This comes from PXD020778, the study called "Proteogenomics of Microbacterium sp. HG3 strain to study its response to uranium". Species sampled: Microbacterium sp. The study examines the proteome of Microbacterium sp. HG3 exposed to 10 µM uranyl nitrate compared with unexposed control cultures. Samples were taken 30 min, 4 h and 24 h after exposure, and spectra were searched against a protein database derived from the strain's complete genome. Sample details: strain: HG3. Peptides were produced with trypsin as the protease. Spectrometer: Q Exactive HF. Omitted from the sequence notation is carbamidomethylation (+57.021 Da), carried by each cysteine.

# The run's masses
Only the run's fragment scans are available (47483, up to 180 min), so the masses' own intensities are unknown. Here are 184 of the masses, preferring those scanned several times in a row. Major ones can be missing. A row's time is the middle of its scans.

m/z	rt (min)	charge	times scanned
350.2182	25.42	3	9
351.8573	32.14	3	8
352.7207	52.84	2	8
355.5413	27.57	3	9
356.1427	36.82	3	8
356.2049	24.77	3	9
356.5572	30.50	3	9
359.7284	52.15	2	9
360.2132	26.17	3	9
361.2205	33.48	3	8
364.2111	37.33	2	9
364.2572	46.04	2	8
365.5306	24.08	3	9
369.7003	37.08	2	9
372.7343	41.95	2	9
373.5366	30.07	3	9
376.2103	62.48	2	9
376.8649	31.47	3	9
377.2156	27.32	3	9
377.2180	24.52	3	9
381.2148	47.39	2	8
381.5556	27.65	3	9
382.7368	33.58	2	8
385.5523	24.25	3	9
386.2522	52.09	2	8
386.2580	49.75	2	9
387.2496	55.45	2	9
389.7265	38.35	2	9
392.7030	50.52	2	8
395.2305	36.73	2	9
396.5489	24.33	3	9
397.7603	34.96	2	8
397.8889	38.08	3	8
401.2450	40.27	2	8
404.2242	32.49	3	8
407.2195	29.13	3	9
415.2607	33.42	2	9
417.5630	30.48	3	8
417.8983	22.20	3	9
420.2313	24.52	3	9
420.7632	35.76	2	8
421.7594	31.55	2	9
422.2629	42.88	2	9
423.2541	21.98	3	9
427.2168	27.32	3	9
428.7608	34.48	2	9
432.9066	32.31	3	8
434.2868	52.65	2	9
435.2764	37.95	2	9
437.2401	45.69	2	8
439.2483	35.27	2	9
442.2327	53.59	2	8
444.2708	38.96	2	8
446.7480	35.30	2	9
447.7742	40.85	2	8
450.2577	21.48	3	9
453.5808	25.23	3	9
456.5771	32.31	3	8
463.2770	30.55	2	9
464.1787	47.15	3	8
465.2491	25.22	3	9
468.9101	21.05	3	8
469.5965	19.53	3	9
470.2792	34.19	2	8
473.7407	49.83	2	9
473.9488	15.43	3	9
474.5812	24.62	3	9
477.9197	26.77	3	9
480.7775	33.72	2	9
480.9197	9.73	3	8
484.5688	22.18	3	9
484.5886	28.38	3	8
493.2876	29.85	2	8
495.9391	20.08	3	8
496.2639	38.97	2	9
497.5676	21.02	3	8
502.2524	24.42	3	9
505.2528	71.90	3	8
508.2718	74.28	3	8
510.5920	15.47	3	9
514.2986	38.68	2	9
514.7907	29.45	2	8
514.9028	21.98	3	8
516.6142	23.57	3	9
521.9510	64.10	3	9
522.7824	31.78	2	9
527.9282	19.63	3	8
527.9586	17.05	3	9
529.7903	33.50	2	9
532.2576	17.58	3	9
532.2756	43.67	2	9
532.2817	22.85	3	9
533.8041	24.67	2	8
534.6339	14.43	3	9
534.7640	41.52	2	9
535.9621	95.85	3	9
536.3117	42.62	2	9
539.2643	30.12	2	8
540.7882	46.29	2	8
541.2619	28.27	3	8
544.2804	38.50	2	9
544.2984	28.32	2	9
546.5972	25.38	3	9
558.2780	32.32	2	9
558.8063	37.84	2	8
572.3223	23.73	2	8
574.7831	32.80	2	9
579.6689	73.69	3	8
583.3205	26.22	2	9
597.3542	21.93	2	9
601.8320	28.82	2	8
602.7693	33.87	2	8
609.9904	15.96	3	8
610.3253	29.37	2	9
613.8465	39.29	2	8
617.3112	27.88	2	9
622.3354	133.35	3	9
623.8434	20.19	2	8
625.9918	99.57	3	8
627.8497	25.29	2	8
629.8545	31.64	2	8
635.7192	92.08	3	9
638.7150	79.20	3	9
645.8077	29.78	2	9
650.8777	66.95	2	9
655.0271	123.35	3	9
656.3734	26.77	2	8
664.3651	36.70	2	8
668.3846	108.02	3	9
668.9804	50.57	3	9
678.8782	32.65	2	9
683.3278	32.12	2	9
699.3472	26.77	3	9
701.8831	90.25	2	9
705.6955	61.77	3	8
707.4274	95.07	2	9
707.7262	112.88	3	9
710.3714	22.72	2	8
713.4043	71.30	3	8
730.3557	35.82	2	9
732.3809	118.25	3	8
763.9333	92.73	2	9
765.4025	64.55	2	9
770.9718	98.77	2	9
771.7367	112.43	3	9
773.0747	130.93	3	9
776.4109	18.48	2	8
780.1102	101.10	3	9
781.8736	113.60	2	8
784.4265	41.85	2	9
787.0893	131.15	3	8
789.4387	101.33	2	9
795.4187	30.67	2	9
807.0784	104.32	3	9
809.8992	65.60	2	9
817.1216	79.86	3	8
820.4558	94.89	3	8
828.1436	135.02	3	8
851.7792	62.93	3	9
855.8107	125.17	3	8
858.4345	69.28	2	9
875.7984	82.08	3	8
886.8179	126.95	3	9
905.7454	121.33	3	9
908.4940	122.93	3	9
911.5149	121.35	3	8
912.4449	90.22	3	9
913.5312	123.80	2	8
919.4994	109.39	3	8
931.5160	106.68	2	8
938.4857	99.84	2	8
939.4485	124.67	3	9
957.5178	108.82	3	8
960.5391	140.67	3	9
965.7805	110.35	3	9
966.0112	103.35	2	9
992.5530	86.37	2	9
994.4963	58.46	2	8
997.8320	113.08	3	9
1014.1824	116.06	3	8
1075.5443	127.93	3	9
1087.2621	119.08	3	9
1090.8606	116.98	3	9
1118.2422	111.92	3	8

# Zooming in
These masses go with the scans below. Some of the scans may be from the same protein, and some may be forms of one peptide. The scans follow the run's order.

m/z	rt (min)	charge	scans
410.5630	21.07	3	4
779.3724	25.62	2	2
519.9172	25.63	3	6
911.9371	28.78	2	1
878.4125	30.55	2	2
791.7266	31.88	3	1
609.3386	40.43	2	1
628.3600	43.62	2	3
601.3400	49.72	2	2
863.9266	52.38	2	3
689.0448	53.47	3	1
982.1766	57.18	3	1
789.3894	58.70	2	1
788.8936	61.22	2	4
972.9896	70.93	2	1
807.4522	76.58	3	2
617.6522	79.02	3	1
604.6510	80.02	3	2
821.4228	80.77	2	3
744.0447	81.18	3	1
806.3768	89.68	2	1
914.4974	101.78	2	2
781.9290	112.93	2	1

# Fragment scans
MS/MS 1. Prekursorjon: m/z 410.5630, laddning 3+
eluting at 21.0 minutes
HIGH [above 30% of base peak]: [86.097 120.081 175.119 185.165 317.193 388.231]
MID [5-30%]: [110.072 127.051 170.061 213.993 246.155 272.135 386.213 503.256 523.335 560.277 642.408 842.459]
Putative IDs:
#1 LVRPGFGDAAAR, probability 99%
Ion assignments:
- y1, 175.12
- y2, 246.16
- y3, 317.19
- y4, 388.23
- y5, 503.26
- y6, 560.28
- b5, 523.34
- b8, 842.46
- a2, 185.17
- immonium L/I, 86.10
- immonium F, 120.08

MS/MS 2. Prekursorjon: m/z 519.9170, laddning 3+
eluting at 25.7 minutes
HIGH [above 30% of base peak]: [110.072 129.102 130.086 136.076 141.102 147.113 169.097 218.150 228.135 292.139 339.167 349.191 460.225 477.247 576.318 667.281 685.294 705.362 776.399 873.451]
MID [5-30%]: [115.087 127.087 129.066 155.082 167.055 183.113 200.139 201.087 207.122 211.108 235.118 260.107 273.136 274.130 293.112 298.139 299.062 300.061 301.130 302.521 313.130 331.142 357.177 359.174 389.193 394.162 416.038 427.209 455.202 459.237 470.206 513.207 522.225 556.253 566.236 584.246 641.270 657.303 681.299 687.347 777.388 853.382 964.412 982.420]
Putative IDs:
#1 GPHYETPAEVQMAK, probability 99%
Ion assignments:
- y1, 147.11
- y2, 218.15
- y3, 349.19
- y4, 477.25
- y5, 576.32
- y6, 705.36
- y7, 776.40
- y8, 873.45
- b2, 155.08
- b3, 292.14
- b4, 455.20
- b5, 584.25
- b6, 685.29
- b8, 853.38
- b9, 982.42
- y1-H2O, 129.10
- y1-NH3, 130.09
- y2-H2O, 200.14
- y4-H2O, 459.24
- y4-NH3, 460.23
- y6-H2O, 687.35
- b3-H2O, 274.13
- b5-H2O, 566.24
- b6-H2O, 667.28
- b9-H2O, 964.41
- a2, 127.09
- a4, 427.21
- a5, 556.25
- a6, 657.30
- PA-CO internal, 141.10
- PA internal, 169.10
- AE internal, 201.09
- PH-CO internal, 207.12
- VQ internal, 228.14
- PH internal, 235.12
- QM internal, 260.11
- HY-CO internal, 273.14
- YE internal, 293.11
- PAE internal, 298.14
- HY internal, 301.13
- QMA internal, 331.14
- EVQ-H2O internal, 339.17
- EVQ internal, 357.18
- VQM internal, 359.17
- YET internal, 394.16
- immonium H, 110.07
- immonium Y, 136.08

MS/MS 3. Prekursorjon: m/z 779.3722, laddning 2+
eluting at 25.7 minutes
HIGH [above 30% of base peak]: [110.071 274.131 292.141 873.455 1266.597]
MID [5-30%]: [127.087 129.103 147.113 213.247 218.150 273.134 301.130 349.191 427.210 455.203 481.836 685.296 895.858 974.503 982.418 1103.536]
Same neutral mass as scan 2, at another charge and at about the same time. Recurring here: scan 2's b3, b4, b6, b9, y1, y2, y3 and y8.
Putative IDs:
#1 GPHYETPAEVQMAK, probability 99%
Ion assignments:
- y1, 147.11
- y2, 218.15
- y3, 349.19
- y8, 873.46
- y9, 974.50
- y10, 1103.54
- y11, 1266.60
- b3, 292.14
- b4, 455.20
- b6, 685.30
- b9, 982.42
- y1-H2O, 129.10
- b3-H2O, 274.13
- a2, 127.09
- a4, 427.21
- HY-CO internal, 273.13
- HY internal, 301.13
- immonium H, 110.07

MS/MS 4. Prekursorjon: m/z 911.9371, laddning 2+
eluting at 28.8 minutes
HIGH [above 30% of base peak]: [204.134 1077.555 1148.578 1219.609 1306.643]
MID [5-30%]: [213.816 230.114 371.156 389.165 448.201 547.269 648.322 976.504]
Putative IDs:
#1 ATDTQSAATSQLTVEDGK, probability 99%
Ion assignments:
- y2, 204.13
- y4, 448.20
- y5, 547.27
- y6, 648.32
- y9, 976.50
- y10, 1077.56
- y11, 1148.58
- y12, 1219.61
- y13, 1306.64
- b4, 389.17
- b4-H2O, 371.16
- TQ internal, 230.11

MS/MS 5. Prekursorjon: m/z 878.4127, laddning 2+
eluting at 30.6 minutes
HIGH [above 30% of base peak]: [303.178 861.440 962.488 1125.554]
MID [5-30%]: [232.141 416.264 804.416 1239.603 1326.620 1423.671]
Putative IDs:
#1 STSGPSNYTGTTGELAGR, probability 99%
Ion assignments:
- y2, 232.14
- y3, 303.18
- y4, 416.26
- y8, 804.42
- y9, 861.44
- y10, 962.49
- y11, 1125.55
- y12, 1239.60
- y13, 1326.62
- y14, 1423.67

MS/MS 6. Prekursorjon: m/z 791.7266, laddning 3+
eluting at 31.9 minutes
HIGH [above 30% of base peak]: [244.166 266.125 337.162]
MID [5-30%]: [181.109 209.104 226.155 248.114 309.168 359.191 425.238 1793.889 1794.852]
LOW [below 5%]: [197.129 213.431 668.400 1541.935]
Putative IDs:
#1 AGHAPATRPADDLSACNPVIDPK, probability 60%
#2 another sequence or form, probability 40%
Ion assignments:
- y2, 244.17
- y3, 359.19
- y6, 668.40
- b3, 266.13
- b4, 337.16
- y2-H2O, 226.16
- b3-H2O, 248.11
- a4, 309.17
- HA-CO internal, 181.11
- PV internal, 197.13
- HA internal, 209.10
- PVID internal, 425.24

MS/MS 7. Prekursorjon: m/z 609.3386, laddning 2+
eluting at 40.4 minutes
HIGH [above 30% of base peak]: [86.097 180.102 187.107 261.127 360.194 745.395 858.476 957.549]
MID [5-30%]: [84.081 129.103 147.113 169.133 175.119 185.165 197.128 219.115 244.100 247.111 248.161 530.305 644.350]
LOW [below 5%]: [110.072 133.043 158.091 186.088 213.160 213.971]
Putative IDs:
#1 IM(ox)VLTNGAGGIR, probability 99%
Ion assignments:
- y1, 175.12
- y6, 530.31
- y7, 644.35
- y9, 858.48
- y10, 957.55
- b2, 261.13
- b3, 360.19
- b7, 745.40
- y1-NH3, 158.09
- b2-CH4SO, 197.13
- VL-CO internal, 185.17
- GAG internal, 186.09
- VL internal, 213.16
- M(ox)V-CO internal, 219.12
- M(ox)V internal, 247.11
- immonium L/I, 86.10

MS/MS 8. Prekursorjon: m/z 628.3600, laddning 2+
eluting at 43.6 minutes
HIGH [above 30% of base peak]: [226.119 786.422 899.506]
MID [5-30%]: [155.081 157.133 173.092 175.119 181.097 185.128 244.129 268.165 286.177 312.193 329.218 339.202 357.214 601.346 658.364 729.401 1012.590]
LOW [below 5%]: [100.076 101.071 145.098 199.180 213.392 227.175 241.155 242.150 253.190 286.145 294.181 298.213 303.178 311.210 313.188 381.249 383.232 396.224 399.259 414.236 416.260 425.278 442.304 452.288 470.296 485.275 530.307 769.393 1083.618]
Putative IDs:
#1 ATALLGAGANLQR, probability 99%
Ion assignments:
- y1, 175.12
- y2, 303.18
- y3, 416.26
- y4, 530.31
- y5, 601.35
- y6, 658.36
- y7, 729.40
- y8, 786.42
- y9, 899.51
- y10, 1012.59
- y11, 1083.62
- b2, 173.09
- b3, 244.13
- b4, 357.21
- b5, 470.30
- y8-NH3, 769.39
- b2-H2O, 155.08
- b3-H2O, 226.12
- b4-H2O, 339.20
- b5-H2O, 452.29
- a2, 145.10
- a4, 329.22
- a5, 442.30
- AL-CO internal, 157.13
- AL internal, 185.13
- LL-CO internal, 199.18
- LL internal, 227.18
- LQ internal, 242.15
- TAL-H2O internal, 268.17
- TAL internal, 286.18
- ALL internal, 298.21
- TALL internal, 399.26
- immonium Q, 101.07

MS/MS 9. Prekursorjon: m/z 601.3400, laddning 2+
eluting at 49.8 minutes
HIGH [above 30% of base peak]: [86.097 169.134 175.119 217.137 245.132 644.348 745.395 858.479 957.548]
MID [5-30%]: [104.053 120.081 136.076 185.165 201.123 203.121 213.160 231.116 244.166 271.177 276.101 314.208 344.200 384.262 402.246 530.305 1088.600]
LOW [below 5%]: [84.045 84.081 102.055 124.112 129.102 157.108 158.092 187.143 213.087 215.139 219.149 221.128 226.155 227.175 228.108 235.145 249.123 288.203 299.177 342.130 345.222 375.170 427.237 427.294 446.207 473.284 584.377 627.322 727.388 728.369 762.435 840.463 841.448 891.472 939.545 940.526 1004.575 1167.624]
Relative to scan 7, the neutral mass is about 16.00 Da lighter. Shared peaks include scan 7's y1, y6, y7, y9 and y10. Moved by the same mass: that scan's b2 to 245.13, b3 to 344.20.
Putative IDs:
#1 IMVLTNGAGGIR, probability 99%
Ion assignments:
- y1, 175.12
- y2, 288.20
- y3, 345.22
- y4, 402.25
- y5, 473.28
- y6, 530.31
- y7, 644.35
- y8, 745.40
- y9, 858.48
- y10, 957.55
- b2, 245.13
- b3, 344.20
- y1-H2O, 157.11
- y1-NH3, 158.09
- y2-NH3, 271.18
- y7-NH3, 627.32
- y8-H2O, 727.39
- y8-NH3, 728.37
- y9-H2O, 840.46
- y9-NH3, 841.45
- y10-H2O, 939.55
- y10-NH3, 940.53
- a2, 217.14
- VL-CO internal, 185.17
- LT-CO internal, 187.14
- MV-CO internal, 203.12
- VL internal, 213.16
- LT internal, 215.14
- MV internal, 231.12
- VLT internal, 314.21
- immonium L/I, 86.10
- immonium M, 104.05

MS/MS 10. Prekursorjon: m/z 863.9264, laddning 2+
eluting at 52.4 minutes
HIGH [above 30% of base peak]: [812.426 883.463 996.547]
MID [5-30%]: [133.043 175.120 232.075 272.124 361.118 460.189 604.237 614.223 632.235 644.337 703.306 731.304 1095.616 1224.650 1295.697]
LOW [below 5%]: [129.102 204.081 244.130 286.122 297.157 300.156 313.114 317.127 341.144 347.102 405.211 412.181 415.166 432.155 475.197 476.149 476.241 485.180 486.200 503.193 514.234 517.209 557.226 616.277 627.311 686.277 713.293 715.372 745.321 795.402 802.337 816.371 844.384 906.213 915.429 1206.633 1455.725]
Putative IDs:
#1 DGVCAEVIAPAPAATER, probability 99%
Ion assignments:
- y1, 175.12
- y3, 405.21
- y6, 644.34
- y7, 715.37
- y8, 812.43
- y9, 883.46
- y10, 996.55
- y11, 1095.62
- y12, 1224.65
- y13, 1295.70
- y14, 1455.73
- b3, 272.12
- b4, 432.16
- b5, 503.19
- b6, 632.24
- b7, 731.30
- b8, 844.38
- b9, 915.43
- y6-NH3, 627.31
- y8-NH3, 795.40
- b5-H2O, 485.18
- b6-H2O, 614.22
- b7-H2O, 713.29
- a3, 244.13
- a5, 475.20
- a6, 604.24
- a7, 703.31
- CA-CO internal, 204.08
- CA internal, 232.08
- AEV internal, 300.16
- GVC internal, 317.13
- CAE internal, 361.12
- VCAE internal, 460.19
- immonium C(cam), 133.04

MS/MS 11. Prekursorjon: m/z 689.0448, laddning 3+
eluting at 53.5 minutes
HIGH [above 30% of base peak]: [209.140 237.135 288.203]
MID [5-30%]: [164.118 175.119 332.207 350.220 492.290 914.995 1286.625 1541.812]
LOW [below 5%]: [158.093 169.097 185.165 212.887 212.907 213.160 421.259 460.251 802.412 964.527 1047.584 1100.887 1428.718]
Putative IDs:
#1 HVLAAPEGSRPTYILGDLR, probability 99%
Ion assignments:
- y1, 175.12
- y2, 288.20
- y4, 460.25
- y9, 1047.58
- y17++, 915.00
- y18++, 964.53
- b2, 237.14
- b3, 350.22
- b4, 421.26
- b5, 492.29
- y1-NH3, 158.09
- b3-H2O, 332.21
- a2, 209.14
- AP internal, 169.10
- VL-CO internal, 185.17
- VL internal, 213.16

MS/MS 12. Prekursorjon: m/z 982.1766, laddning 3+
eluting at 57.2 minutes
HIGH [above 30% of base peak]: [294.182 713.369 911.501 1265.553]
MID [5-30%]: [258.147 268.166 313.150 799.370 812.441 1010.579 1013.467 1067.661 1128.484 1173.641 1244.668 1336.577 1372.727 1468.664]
Putative IDs:
#1 VGTATANGGELTLSGDKGAAYVVVPQGGAQR, probability 90%
Ion assignments:
- y7, 713.37
- y8, 812.44
- y9, 911.50
- y10, 1010.58
- y11, 1173.64
- y12, 1244.67
- y14, 1372.73
- b3, 258.15
Likely interfering peptide: ATIVDGAAHDVDSSEMAFK/2 at m/z 982.46, with y2 294.18, y7 799.37, y9 1013.47, y10 1128.48, y11 1265.55, y12 1336.58, b15 1468.66

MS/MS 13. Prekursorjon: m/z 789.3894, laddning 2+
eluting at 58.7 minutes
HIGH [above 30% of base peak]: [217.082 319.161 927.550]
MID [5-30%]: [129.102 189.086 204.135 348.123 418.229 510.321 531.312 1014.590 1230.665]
Putative IDs:
#1 SEMSESPVTVIVN(deam)GK, probability 99%
Ion assignments:
- y2, 204.14
- y3, 319.16
- y4, 418.23
- y5, 531.31
- y9, 927.55
- y10, 1014.59
- y12, 1230.67
- b2, 217.08
- b3, 348.12
- y1-H2O, 129.10
- a2, 189.09

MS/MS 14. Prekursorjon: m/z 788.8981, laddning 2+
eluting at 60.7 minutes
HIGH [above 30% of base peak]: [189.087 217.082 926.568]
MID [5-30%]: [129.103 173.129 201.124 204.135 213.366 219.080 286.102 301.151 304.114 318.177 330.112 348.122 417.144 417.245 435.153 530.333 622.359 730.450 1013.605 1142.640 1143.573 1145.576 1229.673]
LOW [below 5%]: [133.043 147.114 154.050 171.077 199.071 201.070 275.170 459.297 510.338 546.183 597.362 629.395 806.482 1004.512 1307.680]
Against scan 13, the neutral mass is about 0.98 Da lighter. Shared peaks include that scan's b2, b3 and y2. Moved by the same mass: that scan's y3 to 318.18, y4 to 417.25, y5 to 530.33, y9 to 926.57, y10 to 1013.61.
Putative IDs:
#1 SEMSESPVTVIVNGK, probability 99%
Ion assignments:
- y1, 147.11
- y2, 204.14
- y3, 318.18
- y4, 417.25
- y5, 530.33
- y6, 629.40
- y7, 730.45
- y9, 926.57
- y10, 1013.61
- y11, 1142.64
- y12, 1229.67
- b2, 217.08
- b3, 348.12
- b4, 435.15
- y1-H2O, 129.10
- y3-NH3, 301.15
- b2-H2O, 199.07
- b3-H2O, 330.11
- b4-H2O, 417.14
- b5-H2O, 546.18
- a2, 189.09
- VT-CO internal, 173.13
- MS-H2O internal, 201.07
- VT internal, 201.12
- MS internal, 219.08
- SES-H2O internal, 286.10
- SES internal, 304.11

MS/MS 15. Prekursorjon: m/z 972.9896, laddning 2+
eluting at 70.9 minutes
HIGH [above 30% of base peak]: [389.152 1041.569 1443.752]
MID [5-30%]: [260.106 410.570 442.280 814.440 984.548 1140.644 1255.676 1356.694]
Putative IDs:
#1 MQELSTDVGGIAAETPGIR, probability 99%
Ion assignments:
- y4, 442.28
- y8, 814.44
- y10, 984.55
- y11, 1041.57
- y12, 1140.64
- y13, 1255.68
- y14, 1356.69
- y15, 1443.75
- b2, 260.11
- b3, 389.15

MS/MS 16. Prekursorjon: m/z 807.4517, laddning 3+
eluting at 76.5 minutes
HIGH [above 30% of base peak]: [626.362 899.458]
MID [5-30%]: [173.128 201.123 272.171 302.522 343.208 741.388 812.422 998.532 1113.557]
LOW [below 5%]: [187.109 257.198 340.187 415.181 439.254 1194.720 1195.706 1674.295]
Putative IDs:
#1 KKPLEVLSLADLDVSADPSVAPR, probability 90%
Ion assignments:
- y2, 272.17
- y3, 343.21
- y6, 626.36
- y7, 741.39
- y8, 812.42
- y9, 899.46
- y10, 998.53
- y11, 1113.56
- b2, 257.20
- b11, 1194.72
- LS-CO internal, 173.13
- VS internal, 187.11
- LS internal, 201.12
- PLE internal, 340.19
- ADLD internal, 415.18
- PLEV internal, 439.25

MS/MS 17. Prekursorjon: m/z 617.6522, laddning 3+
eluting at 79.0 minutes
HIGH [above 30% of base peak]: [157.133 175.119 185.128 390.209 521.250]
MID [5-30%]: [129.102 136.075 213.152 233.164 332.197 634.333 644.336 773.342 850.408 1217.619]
Putative IDs:
#1 ALFIGDRLDTDIMGASR, probability 90%
Ion assignments:
- y1, 175.12
- y4, 390.21
- y5, 521.25
- y6, 634.33
- y8, 850.41
- b2, 185.13
- b3, 332.20
- b11, 1217.62
- a2, 157.13

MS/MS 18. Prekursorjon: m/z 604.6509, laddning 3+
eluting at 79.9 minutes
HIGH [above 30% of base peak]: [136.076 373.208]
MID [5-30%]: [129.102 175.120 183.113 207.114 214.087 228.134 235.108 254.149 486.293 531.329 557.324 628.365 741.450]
Putative IDs:
#1 GAVADASLDAAELAALPEK, probability 90%
Ion assignments:
- y3, 373.21
- y4, 486.29
- y5, 557.32
- y6, 628.37
- y7, 741.45
- b3, 228.13
- y1-H2O, 129.10

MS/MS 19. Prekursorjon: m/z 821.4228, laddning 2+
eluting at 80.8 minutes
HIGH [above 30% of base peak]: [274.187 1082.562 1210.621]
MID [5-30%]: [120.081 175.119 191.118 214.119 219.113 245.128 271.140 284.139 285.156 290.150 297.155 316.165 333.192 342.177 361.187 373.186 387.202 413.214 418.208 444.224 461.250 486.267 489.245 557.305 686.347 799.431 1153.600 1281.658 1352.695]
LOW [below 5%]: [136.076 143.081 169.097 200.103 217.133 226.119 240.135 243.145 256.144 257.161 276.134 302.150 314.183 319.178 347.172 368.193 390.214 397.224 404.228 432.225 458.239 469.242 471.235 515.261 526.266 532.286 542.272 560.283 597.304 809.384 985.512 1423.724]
Putative IDs:
#1 FAAAAGAPWLEAPDVR, probability 99%
Ion assignments:
- y1, 175.12
- y2, 274.19
- y4, 486.27
- y5, 557.31
- y6, 686.35
- y7, 799.43
- y8, 985.51
- y9, 1082.56
- y10, 1153.60
- y11, 1210.62
- y12, 1281.66
- y13, 1352.70
- y14, 1423.72
- b2, 219.11
- b3, 290.15
- b4, 361.19
- b5, 432.23
- b6, 489.25
- b7, 560.28
- y2-NH3, 257.16
- y4-NH3, 469.24
- y11-NH3++, 597.30
- b6-H2O, 471.24
- b7-H2O, 542.27
- a2, 191.12
- a4, 333.19
- a5, 404.23
- a6, 461.25
- a7, 532.29
- AA internal, 143.08
- AP internal, 169.10
- AAG internal, 200.10
- AAA internal, 214.12
- GAP internal, 226.12
- PW-CO internal, 256.14
- AAAG internal, 271.14
- PW internal, 284.14
- AAAA internal, 285.16
- AGAP internal, 297.16
- PWL internal, 397.22
- PWLE internal, 526.27
- immonium F, 120.08

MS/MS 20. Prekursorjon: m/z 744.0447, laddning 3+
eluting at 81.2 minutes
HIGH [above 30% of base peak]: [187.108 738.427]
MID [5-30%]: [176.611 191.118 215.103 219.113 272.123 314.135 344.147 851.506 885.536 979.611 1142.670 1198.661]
Putative IDs:
#1 DVEDGVADGMVYKLPLAANPR, probability 90%
Ion assignments:
- y7, 738.43
- y8, 851.51
- y9, 979.61
- y10, 1142.67
- b2, 215.10
- b3, 344.15
- a2, 187.11
- DGV internal, 272.12

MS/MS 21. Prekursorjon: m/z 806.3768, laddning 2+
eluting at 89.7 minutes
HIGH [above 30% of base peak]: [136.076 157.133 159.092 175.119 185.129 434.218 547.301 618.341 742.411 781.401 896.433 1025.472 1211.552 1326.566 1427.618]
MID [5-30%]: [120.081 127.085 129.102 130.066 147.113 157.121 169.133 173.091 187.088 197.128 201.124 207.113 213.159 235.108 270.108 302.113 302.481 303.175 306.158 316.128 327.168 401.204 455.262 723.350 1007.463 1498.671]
Putative IDs:
#1 LATDWEDYALQMR, probability 99%
Ion assignments:
- y1, 175.12
- y2, 306.16
- y3, 434.22
- y4, 547.30
- y5, 618.34
- y6, 781.40
- y7, 896.43
- y8, 1025.47
- y9, 1211.55
- y10, 1326.57
- y11, 1427.62
- y12, 1498.67
- b2, 185.13
- b4, 401.20
- y8-H2O, 1007.46
- a2, 157.13
- AT internal, 173.09
- YA-CO internal, 207.11
- YA internal, 235.11
- DW internal, 302.11
- WE internal, 316.13
- immonium Y, 136.08
- immonium W, 159.09

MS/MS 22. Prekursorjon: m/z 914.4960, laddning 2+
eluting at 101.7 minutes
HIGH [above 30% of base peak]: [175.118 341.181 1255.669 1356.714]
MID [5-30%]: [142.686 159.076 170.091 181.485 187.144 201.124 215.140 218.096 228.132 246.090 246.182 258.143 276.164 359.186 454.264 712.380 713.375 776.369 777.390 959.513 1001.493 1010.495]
Putative IDs:
#1 SAVTITPAQWDALLDVK, probability 90%
Ion assignments:
- y2, 246.18
- y8, 959.51
- y11, 1255.67
- y12, 1356.71
- b2, 159.08
- b3, 258.14
- b4, 359.19
- b4-H2O, 341.18
- b5-H2O, 454.26
- TI-CO internal, 187.14
- VT internal, 201.12
- TI internal, 215.14

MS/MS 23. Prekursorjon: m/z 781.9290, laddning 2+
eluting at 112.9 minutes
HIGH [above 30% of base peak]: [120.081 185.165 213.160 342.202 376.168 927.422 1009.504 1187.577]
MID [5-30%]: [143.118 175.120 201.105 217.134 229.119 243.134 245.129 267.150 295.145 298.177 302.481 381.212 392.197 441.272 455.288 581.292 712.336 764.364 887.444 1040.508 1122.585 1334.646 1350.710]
Putative IDs:
#1 VLEVLPSIMAEFSK, probability 99%
Ion assignments:
- y3, 381.21
- y5, 581.29
- y6, 712.34
- y9, 1009.50
- y10, 1122.59
- y12, 1350.71
- b2, 213.16
- b3, 342.20
- b4, 441.27
- a2, 185.17
- EV internal, 229.12
- LE internal, 243.13
- LPS internal, 298.18
- LEVL internal, 455.29
- immonium F, 120.08
Likely interfering peptide: MPFFLYSLEEMR/2 at m/z 781.87, with y1 175.12, b3 376.17, y6 764.36, y7 927.42, y8 1040.51, y9 1187.58, y10 1334.65

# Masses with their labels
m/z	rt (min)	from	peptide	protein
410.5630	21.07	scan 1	LVRPGFGDAAAR	trmB
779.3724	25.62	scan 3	GPHYETPAEVQMAK	Purine-nucleoside phosphorylase (A0ACD4BA13)
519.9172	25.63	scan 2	GPHYETPAEVQMAK	Purine-nucleoside phosphorylase (A0ACD4BA13)
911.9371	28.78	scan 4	ATDTQSAATSQLTVEDGK	-
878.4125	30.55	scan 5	STSGPSNYTGTTGELAGR	DUF4097 domain-containing protein (A0AAD3X0Q0)
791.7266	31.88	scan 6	AGHAPATRPADDLSACNPVIDPK (uncertain)	-
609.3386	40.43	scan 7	IM(ox)VLTNGAGGIR	Purine-nucleoside phosphorylase (A0ACD4BA13)
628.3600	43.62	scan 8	ATALLGAGANLQR	-
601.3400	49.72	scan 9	IMVLTNGAGGIR	Purine-nucleoside phosphorylase (A0ACD4BA13)
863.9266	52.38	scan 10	DGVCAEVIAPAPAATER	-
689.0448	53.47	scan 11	HVLAAPEGSRPTYILGDLR	HAD-IIA family hydrolase (A0ACD4BAA3)
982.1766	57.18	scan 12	VGTATANGGELTLSGDKGAAYVVVPQGGAQR	-
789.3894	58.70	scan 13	SEMSESPVTVIVN(deam)GK	SPFH domain-containing protein (A0AAJ5VCI7)
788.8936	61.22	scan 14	SEMSESPVTVIVNGK	SPFH domain-containing protein (A0AAJ5VCI7)
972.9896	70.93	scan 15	MQELSTDVGGIAAETPGIR	-
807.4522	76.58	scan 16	KKPLEVLSLADLDVSADPSVAPR	-
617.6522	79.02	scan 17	ALFIGDRLDTDIMGASR	HAD-IIA family hydrolase (A0ACD4BAA3)
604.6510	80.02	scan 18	GAVADASLDAAELAALPEK	-
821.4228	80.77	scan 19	FAAAAGAPWLEAPDVR	-
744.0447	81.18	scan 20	DVEDGVADGMVYKLPLAANPR	-
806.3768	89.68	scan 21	LATDWEDYALQMR	trmB
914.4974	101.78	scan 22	SAVTITPAQWDALLDVK	-
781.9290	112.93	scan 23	VLEVLPSIMAEFSK	SPFH domain-containing protein (A0AAJ5VCI7)

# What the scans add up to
- Scans 1 and 21: 2 peptides of tRNA (guanine-N(7)-)-methyltransferase (trmB, A0AAJ5V6S3, Microbacterium maritypicum). These scans cover residues 157-168 and 178-190 of its 241 residues.
- Scans 2, 3, 7 and 9: 2 peptides of Purine-nucleoside phosphorylase (NMQ05_06340, A0ACD4BA13, Microbacterium maritypicum). These scans cover residues 123-134 and 194-207 of its 277 residues.
- Scans 11 and 17: 2 peptides of HAD-IIA family hydrolase (NMQ05_06760, A0ACD4BAA3, Microbacterium maritypicum). These scans cover residues 220-236 and 253-271 of its 345 residues.
- Scans 13, 14 and 23: 2 peptides of SPFH domain-containing protein (PWF71_03425, A0AAJ5VCI7, Microbacterium maritypicum). These scans cover residues 66-80 and 428-441 of its 534 residues.